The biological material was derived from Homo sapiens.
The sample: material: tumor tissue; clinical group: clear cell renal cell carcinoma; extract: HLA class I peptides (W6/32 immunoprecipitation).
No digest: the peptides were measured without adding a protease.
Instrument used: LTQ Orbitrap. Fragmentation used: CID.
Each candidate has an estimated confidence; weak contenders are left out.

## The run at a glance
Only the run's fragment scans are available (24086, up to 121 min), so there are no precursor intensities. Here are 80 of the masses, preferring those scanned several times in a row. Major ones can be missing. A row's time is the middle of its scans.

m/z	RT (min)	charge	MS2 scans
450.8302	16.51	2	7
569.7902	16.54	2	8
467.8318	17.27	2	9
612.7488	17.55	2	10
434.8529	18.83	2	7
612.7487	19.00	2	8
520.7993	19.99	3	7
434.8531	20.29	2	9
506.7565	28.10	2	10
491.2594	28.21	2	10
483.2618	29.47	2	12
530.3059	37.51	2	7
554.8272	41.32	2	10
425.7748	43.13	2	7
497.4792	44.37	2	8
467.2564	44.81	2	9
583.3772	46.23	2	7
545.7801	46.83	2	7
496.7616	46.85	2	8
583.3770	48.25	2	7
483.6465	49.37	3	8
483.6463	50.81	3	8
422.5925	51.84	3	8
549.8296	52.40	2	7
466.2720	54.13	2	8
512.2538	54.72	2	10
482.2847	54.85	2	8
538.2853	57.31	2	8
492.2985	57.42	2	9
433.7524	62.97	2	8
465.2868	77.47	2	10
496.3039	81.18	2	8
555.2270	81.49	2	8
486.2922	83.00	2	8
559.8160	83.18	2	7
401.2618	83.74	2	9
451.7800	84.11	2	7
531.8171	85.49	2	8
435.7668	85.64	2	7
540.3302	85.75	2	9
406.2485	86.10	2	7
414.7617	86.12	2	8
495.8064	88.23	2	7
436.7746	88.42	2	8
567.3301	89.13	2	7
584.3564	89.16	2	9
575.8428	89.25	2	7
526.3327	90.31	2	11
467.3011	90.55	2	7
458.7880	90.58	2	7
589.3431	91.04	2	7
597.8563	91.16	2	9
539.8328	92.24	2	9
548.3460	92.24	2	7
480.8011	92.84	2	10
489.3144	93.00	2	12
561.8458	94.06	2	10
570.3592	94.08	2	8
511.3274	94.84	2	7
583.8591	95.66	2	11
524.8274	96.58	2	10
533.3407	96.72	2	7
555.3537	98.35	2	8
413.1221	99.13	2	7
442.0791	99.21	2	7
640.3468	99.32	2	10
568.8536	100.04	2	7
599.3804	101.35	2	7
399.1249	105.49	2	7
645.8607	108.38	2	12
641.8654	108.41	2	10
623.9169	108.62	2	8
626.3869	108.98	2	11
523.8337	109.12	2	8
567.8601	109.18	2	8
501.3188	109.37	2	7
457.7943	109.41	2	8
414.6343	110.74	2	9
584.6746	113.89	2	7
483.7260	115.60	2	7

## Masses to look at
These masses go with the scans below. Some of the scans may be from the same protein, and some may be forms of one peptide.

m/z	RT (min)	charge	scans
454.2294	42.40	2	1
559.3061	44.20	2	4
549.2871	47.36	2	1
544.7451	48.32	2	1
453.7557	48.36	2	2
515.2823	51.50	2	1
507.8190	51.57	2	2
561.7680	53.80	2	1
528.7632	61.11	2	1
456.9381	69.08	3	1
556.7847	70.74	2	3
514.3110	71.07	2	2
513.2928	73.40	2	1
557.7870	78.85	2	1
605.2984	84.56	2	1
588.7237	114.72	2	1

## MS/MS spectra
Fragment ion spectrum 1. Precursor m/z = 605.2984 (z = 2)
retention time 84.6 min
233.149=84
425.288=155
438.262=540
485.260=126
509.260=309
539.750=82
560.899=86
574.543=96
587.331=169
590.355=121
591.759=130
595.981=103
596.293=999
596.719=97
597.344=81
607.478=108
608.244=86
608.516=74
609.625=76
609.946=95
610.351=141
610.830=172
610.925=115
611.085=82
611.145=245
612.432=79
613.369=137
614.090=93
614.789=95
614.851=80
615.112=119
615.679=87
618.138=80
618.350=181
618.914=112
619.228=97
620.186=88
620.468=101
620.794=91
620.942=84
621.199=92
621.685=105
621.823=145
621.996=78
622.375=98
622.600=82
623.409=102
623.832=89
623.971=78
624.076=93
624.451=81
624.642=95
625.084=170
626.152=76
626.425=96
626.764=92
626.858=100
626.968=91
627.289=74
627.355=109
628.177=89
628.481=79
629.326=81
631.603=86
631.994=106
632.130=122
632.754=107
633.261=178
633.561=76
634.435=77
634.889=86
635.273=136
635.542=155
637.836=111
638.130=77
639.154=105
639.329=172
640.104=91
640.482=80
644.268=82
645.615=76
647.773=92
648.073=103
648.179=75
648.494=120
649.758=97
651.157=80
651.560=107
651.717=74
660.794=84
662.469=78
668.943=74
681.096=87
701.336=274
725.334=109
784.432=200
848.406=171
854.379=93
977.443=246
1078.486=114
What each peak is: 233.149 -> y2 +TL | 509.260 -> y4 +FE | 725.334 -> y6 +DT | 854.379 -> y7 +E | 485.260 -> b4 | 701.336 -> b6 +DT | 848.406 -> b7 +F | 977.443 -> b8 +E | 1078.486 -> b9 +T | 596.293 -> p-H2O^2+
Best match: IEIEDTFETL (0.99)

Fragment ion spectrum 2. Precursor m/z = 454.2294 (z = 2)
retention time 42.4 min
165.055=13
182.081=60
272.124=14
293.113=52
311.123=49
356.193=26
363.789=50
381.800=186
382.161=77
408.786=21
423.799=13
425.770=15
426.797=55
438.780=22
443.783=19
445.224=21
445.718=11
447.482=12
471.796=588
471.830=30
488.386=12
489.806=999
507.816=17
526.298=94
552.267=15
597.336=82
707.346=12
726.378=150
What each peak is: 182.081 -> y1 +Y | 311.123 -> y2 +E | 382.161 -> y3 +A | 552.267 -> y5 +VA | 356.193 -> b3 +VQQ | 526.298 -> b5 +VA | 597.336 -> b6 +A | 726.378 -> b7 +E | 293.113 -> y2-H2O | 445.224 -> p-H2O^2+ | 445.718 -> p-NH3^2+ | 272.124 -> internal AAE
Best match: VQQVAAEY (0.98)

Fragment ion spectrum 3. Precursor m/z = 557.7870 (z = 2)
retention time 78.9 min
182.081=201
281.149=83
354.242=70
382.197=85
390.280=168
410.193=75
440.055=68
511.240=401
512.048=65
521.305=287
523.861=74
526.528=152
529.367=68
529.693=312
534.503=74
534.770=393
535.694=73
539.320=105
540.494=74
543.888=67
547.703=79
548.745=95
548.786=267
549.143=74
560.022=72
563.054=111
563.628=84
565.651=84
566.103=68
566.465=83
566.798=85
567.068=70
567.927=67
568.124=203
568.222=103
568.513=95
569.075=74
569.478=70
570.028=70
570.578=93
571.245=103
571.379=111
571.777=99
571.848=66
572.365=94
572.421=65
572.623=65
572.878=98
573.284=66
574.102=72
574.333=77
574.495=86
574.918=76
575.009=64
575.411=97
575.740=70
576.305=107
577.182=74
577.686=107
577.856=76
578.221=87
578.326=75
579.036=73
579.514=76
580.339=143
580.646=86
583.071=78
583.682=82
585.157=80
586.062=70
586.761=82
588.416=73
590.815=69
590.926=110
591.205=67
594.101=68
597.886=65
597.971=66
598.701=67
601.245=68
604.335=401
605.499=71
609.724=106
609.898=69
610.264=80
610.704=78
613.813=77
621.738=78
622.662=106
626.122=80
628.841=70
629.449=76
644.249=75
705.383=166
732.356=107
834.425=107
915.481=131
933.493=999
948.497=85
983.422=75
What each peak is: 182.081 -> y1 +Y | 281.149 -> y2 +V | 410.193 -> y3 +E | 511.240 -> y4 +T | 604.335 -> b5 | 705.383 -> b6 +T | 834.425 -> b7 +E | 933.493 -> b8 +V | 915.481 -> b8-H2O | 548.786 -> p-H2O^2+
Best match: LITFETEVY (0.95)

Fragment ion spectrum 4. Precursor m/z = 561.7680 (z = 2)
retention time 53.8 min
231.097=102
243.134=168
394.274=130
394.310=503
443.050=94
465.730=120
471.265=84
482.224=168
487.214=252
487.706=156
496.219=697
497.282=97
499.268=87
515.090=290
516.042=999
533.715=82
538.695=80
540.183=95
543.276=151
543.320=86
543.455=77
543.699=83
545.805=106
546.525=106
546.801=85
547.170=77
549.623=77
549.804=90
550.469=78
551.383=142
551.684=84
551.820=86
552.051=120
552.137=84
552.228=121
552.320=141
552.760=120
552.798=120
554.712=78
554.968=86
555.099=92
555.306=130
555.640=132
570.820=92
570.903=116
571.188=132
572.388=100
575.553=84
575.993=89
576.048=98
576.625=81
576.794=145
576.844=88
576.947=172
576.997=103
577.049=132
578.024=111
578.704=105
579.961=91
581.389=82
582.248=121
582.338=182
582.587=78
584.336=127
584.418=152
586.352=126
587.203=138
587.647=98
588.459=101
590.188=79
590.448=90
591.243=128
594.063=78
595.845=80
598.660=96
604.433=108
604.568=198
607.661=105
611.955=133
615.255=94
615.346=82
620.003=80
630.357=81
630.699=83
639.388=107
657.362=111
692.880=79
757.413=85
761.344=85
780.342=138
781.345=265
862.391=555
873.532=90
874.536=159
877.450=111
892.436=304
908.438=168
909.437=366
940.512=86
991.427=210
What each peak is: 630.357 -> y5 | 892.436 -> y7 +MM | 231.097 -> b2 +TE | 862.391 -> b7 | 991.427 -> b8 +E | 496.219 -> b8^2+ | 243.134 -> y2-H2O | 487.214 -> b8-H2O^2+ | 487.706 -> b8-NH3^2+ | 552.760 -> p-H2O^2+
Best match: TEMMRNVEL (0.50)

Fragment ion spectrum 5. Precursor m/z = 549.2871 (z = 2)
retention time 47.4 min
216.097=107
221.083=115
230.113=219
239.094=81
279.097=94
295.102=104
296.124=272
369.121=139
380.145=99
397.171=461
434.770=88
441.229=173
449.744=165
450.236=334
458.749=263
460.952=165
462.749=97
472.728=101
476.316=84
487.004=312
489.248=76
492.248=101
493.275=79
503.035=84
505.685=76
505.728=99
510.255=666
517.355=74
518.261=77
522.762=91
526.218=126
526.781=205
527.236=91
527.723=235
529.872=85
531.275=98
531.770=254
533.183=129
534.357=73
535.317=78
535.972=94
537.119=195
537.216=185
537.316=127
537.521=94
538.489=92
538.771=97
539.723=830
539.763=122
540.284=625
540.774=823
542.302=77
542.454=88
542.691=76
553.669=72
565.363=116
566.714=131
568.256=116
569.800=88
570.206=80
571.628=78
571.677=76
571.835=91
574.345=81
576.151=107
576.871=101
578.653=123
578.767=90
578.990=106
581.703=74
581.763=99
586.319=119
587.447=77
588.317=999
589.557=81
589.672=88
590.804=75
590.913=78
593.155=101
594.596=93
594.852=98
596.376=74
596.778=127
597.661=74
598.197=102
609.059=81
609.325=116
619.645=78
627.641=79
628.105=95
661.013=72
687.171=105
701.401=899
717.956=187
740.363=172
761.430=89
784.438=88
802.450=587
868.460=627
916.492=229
What each peak is: 296.124 -> y2 +NY | 397.171 -> y3 +T | 510.255 -> y4 +L | 609.325 -> y5 +V | 740.363 -> y6 +M | 868.460 -> y7 +K | 230.113 -> b2 +TQ | 489.248 -> b4 +KM | 588.317 -> b5 +V | 701.401 -> b6 +L | 802.450 -> b7 +T | 916.492 -> b8 +N | 458.749 -> b8^2+ | 279.097 -> y2-NH3 | 380.145 -> y3-NH3 | 492.248 -> y4-H2O | 784.438 -> b7-H2O | 449.744 -> b8-H2O^2+ | 450.236 -> b8-NH3^2+ | 540.284 -> p-H2O^2+ | 540.774 -> p-NH3^2+ | 216.097 -> internal TN
Best match: TQKMVLTNY (0.99)

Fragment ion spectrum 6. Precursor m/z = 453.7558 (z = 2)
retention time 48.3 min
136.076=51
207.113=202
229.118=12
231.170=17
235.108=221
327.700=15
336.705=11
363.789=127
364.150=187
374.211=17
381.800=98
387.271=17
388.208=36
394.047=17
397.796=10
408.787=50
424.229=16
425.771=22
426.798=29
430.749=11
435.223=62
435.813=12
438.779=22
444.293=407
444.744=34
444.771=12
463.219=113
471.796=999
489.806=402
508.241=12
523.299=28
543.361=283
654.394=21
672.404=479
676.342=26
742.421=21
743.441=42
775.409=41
What each peak is: 231.170 -> y2 +VL | 387.271 -> y3 +R | 444.293 -> y4 +G | 543.361 -> y5 +V | 672.404 -> y6 +E | 336.705 -> y6^2+ | 743.441 -> y7 +A | 235.108 -> b2 +YA | 364.150 -> b3 +E | 463.219 -> b4 +V | 676.342 -> b6 +GR | 775.409 -> b7 +V | 388.208 -> b7^2+ | 654.394 -> y6-H2O | 327.700 -> y6-H2O^2+ | 207.113 -> a2 | 435.223 -> a4 | 229.118 -> internal EV | 136.076 -> Imm-Y
Best match: YAEVGRVL (0.99)

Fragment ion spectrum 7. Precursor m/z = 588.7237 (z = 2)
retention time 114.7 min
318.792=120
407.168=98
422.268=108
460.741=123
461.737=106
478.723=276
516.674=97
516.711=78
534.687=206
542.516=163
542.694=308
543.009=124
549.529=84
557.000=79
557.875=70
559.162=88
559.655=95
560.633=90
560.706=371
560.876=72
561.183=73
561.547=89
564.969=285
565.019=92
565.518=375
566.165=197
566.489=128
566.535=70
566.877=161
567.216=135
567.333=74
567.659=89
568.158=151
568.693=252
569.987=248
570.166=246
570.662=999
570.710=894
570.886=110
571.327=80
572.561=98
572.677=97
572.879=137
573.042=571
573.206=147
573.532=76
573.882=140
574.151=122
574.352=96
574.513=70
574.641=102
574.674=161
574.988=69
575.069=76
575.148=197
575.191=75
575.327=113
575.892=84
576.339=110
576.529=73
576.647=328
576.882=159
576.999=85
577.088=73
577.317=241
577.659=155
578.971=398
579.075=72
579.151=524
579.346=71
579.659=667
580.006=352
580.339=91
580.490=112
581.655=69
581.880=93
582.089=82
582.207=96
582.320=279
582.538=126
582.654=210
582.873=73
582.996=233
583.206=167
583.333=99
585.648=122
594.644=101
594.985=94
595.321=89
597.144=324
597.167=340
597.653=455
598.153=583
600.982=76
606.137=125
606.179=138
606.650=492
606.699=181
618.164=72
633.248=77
What each peak is: nothing assigned
Best match: unknown

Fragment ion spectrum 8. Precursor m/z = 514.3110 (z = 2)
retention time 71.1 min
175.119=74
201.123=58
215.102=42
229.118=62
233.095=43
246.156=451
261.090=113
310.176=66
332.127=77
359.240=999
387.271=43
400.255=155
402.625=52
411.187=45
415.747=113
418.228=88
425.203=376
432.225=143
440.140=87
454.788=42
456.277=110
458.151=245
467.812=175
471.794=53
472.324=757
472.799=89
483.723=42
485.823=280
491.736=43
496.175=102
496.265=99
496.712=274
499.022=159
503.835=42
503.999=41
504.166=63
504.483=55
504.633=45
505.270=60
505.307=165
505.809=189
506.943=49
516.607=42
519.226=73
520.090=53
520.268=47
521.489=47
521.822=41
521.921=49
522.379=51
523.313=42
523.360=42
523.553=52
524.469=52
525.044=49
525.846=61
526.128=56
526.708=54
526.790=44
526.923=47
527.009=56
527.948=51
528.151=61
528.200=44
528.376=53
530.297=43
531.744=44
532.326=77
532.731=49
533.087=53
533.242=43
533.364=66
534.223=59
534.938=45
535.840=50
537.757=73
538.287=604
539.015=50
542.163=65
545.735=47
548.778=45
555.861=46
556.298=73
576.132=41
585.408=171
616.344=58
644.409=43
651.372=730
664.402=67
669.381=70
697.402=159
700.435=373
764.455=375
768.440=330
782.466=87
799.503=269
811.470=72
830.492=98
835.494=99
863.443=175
What each peak is: 175.119 -> y1 +R | 246.156 -> y2 +A | 359.240 -> y3 +L | 472.324 -> y4 +L | 585.408 -> y5 +L | 700.435 -> y6 +D | 799.503 -> y7 +V | 400.255 -> y7^2+ | 229.118 -> b2 +EV | 556.298 -> b5 +VDL | 669.381 -> b6 +L | 782.466 -> b7 +L | 310.176 -> b3-H2O | 425.203 -> b4-H2O | 538.287 -> b5-H2O | 651.372 -> b6-H2O | 764.455 -> b7-H2O | 835.494 -> b8-H2O | 201.123 -> a2 | 505.307 -> p-H2O^2+ | 215.102 -> internal VD | 505.809 -> p-H2O^2+ isotope
Best match: EVVDLLLAR (0.99)

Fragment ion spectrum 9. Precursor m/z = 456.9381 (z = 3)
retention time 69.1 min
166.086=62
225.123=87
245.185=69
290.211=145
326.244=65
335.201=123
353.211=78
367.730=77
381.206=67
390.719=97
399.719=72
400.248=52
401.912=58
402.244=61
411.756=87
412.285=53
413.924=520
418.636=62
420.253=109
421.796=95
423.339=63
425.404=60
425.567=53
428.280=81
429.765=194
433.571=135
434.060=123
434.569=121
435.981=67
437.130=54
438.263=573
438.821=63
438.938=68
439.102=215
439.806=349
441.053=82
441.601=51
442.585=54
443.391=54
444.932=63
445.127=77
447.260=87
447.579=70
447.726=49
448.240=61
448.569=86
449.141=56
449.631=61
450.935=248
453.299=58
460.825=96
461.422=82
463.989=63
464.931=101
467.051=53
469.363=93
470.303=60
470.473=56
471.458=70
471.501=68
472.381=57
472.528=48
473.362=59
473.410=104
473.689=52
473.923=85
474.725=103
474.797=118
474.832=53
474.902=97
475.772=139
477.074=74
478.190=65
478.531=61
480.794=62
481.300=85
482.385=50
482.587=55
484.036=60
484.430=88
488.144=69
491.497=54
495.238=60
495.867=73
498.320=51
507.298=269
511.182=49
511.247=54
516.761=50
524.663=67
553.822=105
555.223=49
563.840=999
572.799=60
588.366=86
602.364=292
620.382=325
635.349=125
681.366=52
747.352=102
What each peak is: 166.086 -> y1 +F | 635.349 -> y5 | 507.298 -> y8^2+ +KIH | 563.840 -> y9^2+ +L | 620.382 -> y10^2+ +I | 413.924 -> y10^3+ | 367.730 -> b6^2+ | 481.300 -> b8^2+ +AR | 602.364 -> b10^2+ +EI | 225.123 -> b2-H2O | 450.935 -> p-H2O^3+
Best match: [Acetyl]-SILKIHAREIF (0.99)

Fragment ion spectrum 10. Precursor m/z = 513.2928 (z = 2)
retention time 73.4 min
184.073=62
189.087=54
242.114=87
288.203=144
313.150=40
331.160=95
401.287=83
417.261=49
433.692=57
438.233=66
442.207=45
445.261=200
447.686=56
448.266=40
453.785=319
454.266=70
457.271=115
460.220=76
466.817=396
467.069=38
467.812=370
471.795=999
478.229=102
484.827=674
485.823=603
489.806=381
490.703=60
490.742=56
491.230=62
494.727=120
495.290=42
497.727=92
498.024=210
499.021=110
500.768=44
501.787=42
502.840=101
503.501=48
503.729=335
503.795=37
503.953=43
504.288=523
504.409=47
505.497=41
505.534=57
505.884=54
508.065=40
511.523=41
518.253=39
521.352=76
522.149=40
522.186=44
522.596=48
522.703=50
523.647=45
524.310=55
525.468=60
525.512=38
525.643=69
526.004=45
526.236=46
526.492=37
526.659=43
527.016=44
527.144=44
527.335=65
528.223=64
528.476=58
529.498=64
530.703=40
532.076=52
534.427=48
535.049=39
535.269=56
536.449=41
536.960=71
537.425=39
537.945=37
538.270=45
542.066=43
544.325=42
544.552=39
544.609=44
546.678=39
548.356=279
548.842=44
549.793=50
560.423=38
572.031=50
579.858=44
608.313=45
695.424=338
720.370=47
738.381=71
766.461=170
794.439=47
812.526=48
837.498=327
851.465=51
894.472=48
What each peak is: 288.203 -> y2 +LR | 401.287 -> y3 +L | 548.356 -> y4 +F | 695.424 -> y5 +F | 766.461 -> y6 +A | 837.498 -> y7 +A | 189.087 -> b2 +ST | 331.160 -> b4 +AA | 478.229 -> b5 +F | 738.381 -> b7 +FL | 851.465 -> b8 +L | 242.114 -> b3-H2O | 313.150 -> b4-H2O | 460.220 -> b5-H2O | 720.370 -> b7-H2O | 504.288 -> p-H2O^2+
Best match: STAAFFLLR (0.99)

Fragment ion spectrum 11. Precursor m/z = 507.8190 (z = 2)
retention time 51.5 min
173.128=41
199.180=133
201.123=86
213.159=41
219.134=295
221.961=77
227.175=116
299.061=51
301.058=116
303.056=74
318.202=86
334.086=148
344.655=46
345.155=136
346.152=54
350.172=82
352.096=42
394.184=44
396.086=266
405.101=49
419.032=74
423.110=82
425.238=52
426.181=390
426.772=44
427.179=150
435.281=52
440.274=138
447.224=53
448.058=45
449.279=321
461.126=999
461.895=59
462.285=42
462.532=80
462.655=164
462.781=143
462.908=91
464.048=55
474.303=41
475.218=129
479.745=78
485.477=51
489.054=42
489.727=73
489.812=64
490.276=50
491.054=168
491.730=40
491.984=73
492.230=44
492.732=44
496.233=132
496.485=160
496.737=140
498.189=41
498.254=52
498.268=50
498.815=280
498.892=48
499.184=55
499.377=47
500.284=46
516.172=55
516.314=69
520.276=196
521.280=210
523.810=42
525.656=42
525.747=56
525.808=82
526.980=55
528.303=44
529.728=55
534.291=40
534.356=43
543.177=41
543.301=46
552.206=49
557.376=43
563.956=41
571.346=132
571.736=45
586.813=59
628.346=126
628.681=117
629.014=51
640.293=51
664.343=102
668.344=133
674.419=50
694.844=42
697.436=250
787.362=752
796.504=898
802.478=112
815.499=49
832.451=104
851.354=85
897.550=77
What each peak is: 219.134 -> y2 +TV | 318.202 -> y3 +V | 674.419 -> y6 +RSL | 802.478 -> y7 +Q | 213.159 -> b2 +VL | 697.436 -> b6 | 796.504 -> b7 +V | 897.550 -> b8 +T | 449.279 -> b8^2+ | 201.123 -> y2-H2O | 440.274 -> b8-H2O^2+ | 498.815 -> p-H2O^2+
Best match: VLQRSLVTV (0.98)

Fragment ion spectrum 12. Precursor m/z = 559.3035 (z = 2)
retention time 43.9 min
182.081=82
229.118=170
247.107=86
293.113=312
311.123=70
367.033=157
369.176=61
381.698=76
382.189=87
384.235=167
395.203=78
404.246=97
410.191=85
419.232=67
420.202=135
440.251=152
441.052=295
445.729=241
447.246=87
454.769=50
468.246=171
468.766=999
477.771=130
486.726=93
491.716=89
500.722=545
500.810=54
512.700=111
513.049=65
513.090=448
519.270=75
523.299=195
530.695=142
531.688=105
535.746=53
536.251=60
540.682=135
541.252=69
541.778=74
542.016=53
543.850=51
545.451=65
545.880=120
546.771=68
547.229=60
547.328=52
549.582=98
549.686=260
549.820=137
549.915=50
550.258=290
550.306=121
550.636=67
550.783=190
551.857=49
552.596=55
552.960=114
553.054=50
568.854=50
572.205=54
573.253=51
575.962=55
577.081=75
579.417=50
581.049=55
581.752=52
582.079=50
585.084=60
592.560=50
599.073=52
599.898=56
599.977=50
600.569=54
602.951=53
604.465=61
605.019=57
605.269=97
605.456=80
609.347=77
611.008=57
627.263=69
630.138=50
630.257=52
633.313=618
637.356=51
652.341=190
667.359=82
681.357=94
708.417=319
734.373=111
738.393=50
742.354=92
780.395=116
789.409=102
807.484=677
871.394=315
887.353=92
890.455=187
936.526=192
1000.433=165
What each peak is: 182.081 -> y1 +Y | 311.123 -> y2 +E | 410.191 -> y3 +V | 734.373 -> y6 +PQV | 384.235 -> b3 +VQR | 609.347 -> b5 +PQ | 708.417 -> b6 +V | 807.484 -> b7 +V | 404.246 -> b7^2+ | 936.526 -> b8 +E | 468.766 -> b8^2+ | 293.113 -> y2-H2O
Best match: VQRPQVVEY (0.99)
Probable co-eluting peptide: EVTGVNVNMR, 2+, precursor 559.78. Ions: 229.118 -> b2 | 420.202 -> y3 | 519.270 -> y4 | 633.313 -> y5 | 789.409 -> y7 | 890.455 -> y8

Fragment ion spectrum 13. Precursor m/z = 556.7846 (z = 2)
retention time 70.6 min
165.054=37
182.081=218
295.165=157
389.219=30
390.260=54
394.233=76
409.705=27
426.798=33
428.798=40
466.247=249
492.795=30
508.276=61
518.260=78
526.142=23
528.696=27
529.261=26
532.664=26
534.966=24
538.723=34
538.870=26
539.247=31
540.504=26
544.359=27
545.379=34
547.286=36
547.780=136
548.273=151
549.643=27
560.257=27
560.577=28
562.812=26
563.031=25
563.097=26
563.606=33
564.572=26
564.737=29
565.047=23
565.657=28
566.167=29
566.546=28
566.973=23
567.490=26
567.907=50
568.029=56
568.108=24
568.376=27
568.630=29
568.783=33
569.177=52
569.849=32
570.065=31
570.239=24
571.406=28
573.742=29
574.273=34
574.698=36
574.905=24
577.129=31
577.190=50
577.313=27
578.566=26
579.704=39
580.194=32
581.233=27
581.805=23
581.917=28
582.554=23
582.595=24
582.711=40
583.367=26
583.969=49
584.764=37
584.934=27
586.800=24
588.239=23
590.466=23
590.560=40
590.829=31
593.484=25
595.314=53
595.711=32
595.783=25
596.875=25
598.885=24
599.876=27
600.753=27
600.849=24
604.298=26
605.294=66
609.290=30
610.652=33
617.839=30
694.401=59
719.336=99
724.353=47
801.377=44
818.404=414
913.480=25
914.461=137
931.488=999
What each peak is: 182.081 -> y1 +Y | 295.165 -> y2 +L | 394.233 -> y3 +V | 508.276 -> y4 +N | 595.314 -> y5 +S | 724.353 -> y6 +E | 389.219 -> b3 +FLQ | 518.260 -> b4 +E | 605.294 -> b5 +S | 719.336 -> b6 +N | 818.404 -> b7 +V | 931.488 -> b8 +L | 801.377 -> b7-NH3 | 913.480 -> b8-H2O | 914.461 -> b8-NH3 | 547.780 -> p-H2O^2+ | 548.273 -> p-NH3^2+
Best match: FLQESNVLY (0.99)

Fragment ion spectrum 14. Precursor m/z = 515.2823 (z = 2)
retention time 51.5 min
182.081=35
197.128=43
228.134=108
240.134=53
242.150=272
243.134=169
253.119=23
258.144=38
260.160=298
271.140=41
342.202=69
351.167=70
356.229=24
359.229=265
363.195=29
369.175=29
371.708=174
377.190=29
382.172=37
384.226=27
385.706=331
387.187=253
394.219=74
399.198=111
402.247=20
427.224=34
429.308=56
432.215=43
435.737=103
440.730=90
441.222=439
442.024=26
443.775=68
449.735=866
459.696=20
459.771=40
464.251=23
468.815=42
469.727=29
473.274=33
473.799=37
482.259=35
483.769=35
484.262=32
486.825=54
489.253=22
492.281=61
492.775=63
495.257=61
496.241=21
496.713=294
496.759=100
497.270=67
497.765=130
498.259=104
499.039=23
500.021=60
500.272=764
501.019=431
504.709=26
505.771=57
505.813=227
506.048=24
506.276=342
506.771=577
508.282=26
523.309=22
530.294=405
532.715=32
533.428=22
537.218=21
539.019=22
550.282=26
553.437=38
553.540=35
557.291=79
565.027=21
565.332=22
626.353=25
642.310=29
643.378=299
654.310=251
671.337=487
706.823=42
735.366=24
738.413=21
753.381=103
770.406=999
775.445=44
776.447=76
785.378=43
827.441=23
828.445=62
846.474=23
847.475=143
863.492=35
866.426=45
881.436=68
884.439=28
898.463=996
What each peak is: 260.160 -> y2 +QL | 359.229 -> y3 +V | 473.274 -> y4 +N | 530.294 -> y5 +G | 643.378 -> y6 +I | 258.144 -> b2 +KE | 387.187 -> b3 +E | 500.272 -> b4 +I | 557.291 -> b5 +G | 671.337 -> b6 +N | 770.406 -> b7 +V | 385.706 -> b7^2+ | 898.463 -> b8 +Q | 449.735 -> b8^2+ | 242.150 -> y2-H2O | 243.134 -> y2-NH3 | 342.202 -> y3-NH3 | 626.353 -> y6-NH3 | 884.439 -> y8-NH3 | 240.134 -> b2-H2O | 369.175 -> b3-H2O | 482.259 -> b4-H2O | 654.310 -> b6-NH3 | 753.381 -> b7-NH3 | 377.190 -> b7-NH3^2+ | 881.436 -> b8-NH3 | 440.730 -> b8-H2O^2+ | 441.222 -> b8-NH3^2+ | 506.276 -> p-H2O^2+ | 506.771 -> p-NH3^2+ | 228.134 -> internal VQ | 271.140 -> internal GNV | 384.226 -> internal IGNV | 399.198 -> internal GNVQ
Best match: KEEIGNVQL (0.99)

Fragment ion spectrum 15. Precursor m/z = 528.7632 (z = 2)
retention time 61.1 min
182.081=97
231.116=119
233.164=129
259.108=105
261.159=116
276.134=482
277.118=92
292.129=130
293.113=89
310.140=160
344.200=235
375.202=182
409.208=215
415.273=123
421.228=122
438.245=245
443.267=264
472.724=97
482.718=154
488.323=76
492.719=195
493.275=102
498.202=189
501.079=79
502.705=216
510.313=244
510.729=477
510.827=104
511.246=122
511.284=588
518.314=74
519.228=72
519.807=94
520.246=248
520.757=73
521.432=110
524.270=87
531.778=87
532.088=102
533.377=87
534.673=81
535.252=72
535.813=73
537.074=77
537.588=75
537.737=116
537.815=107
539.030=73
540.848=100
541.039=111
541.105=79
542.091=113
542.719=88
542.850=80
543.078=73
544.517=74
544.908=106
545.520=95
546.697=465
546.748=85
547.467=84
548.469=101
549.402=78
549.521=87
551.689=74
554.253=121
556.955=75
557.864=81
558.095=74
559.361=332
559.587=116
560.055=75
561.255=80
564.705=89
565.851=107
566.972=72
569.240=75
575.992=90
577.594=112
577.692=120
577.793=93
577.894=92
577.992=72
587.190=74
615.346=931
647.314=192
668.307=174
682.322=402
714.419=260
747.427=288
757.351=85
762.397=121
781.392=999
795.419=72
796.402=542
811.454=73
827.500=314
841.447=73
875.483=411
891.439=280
What each peak is: 682.322 -> y6 | 781.392 -> y7 +V | 276.134 -> b2 +FQ | 375.202 -> b3 +V | 762.397 -> b7 | 891.439 -> b8 +E | 277.118 -> y2-H2O | 259.108 -> b2-NH3 | 520.246 -> p-NH3^2+
Best match: FQVAKGMEF (0.95)
Probable co-eluting peptide: FLKVAGMQY, 2+, precursor 528.78. Ions: 182.081 -> y1 | 261.159 -> b2 | 310.140 -> y2 | 488.323 -> b4 | 498.202 -> y4 | 559.361 -> b5 | 569.240 -> y5 | 668.307 -> y6 | 796.402 -> y7 | 875.483 -> b8

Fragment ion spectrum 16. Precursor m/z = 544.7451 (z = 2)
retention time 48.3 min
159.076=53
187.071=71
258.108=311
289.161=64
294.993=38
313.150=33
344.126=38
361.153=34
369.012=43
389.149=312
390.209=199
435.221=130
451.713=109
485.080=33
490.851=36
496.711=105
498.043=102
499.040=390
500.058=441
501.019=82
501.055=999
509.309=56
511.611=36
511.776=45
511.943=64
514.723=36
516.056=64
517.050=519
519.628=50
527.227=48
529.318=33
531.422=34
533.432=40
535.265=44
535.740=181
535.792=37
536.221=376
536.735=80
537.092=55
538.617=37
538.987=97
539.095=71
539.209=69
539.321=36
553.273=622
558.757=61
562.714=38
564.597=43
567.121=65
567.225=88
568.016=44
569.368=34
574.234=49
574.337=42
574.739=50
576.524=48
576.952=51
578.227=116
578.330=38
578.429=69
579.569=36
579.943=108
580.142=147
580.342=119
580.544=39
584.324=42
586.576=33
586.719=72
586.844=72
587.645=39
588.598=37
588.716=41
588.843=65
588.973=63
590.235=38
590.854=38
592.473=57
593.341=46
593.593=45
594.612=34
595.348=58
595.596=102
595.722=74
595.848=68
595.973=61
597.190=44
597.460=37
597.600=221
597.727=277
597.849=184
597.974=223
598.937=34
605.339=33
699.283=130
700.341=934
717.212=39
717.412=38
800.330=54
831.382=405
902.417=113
What each peak is: 289.161 -> y2 +NR | 390.209 -> y3 +T | 553.273 -> y4 +Y | 700.341 -> y5 +F | 831.382 -> y6 +M | 902.417 -> y7 +A | 451.713 -> y7^2+ | 187.071 -> b2 +DA | 258.108 -> b3 +A | 389.149 -> b4 +M | 536.221 -> b5 +F | 699.283 -> b6 +Y | 800.330 -> b7 +T | 535.265 -> y4-H2O | 159.076 -> a2 | 361.153 -> a4 | 535.740 -> p-H2O^2+
Best match: DAAMFYTNR (0.99)

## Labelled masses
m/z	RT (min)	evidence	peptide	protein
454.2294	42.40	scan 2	VQQVAAEY	DDX5
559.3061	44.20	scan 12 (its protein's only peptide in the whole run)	VQRPQVVEY	NR2C2 (rests on one peptide)
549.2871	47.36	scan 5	TQKMVLTNY	ERBIN
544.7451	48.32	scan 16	DAAMFYTNR	CAP1
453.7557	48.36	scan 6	YAEVGRVL	ANKHD1 (or a close relative)
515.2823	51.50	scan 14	KEEIGNVQL	KTN1
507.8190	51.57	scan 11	VLQRSLVTV	EXOC3
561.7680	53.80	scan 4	TEMMRNVEL (only a guess)	EXOC3, if the peptide is right
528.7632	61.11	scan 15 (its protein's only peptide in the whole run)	FQVAKGMEF	KDR (rests on one peptide)
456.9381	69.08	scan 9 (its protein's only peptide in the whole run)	[Acetyl]-SILKIHAREIF	ENO1 (rests on one peptide)
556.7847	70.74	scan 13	FLQESNVLY	STAT3
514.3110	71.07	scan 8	EVVDLLLAR	ANKHD1
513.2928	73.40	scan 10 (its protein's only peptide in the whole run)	STAAFFLLR	SLC37A4 (rests on one peptide)
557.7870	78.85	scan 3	LITFETEVY	STAT3
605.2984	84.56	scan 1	IEIEDTFETL	TGFBI
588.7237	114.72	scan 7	unknown	-

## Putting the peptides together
- Scans 3 and 13: 2 peptides of Signal transducer and activator of transcription 3 (STAT3, P40763). These scans cover residues 71-79 and 438-446 of its 770 residues.
- Scans 6 and 8: 2 peptides of Ankyrin repeat and KH domain-containing protein 1 (ANKHD1, Q8IWZ3). These scans cover residues 1136-1144 and 1269-1276 of its 2542 residues. 1 of the peptides could also come from a close relative.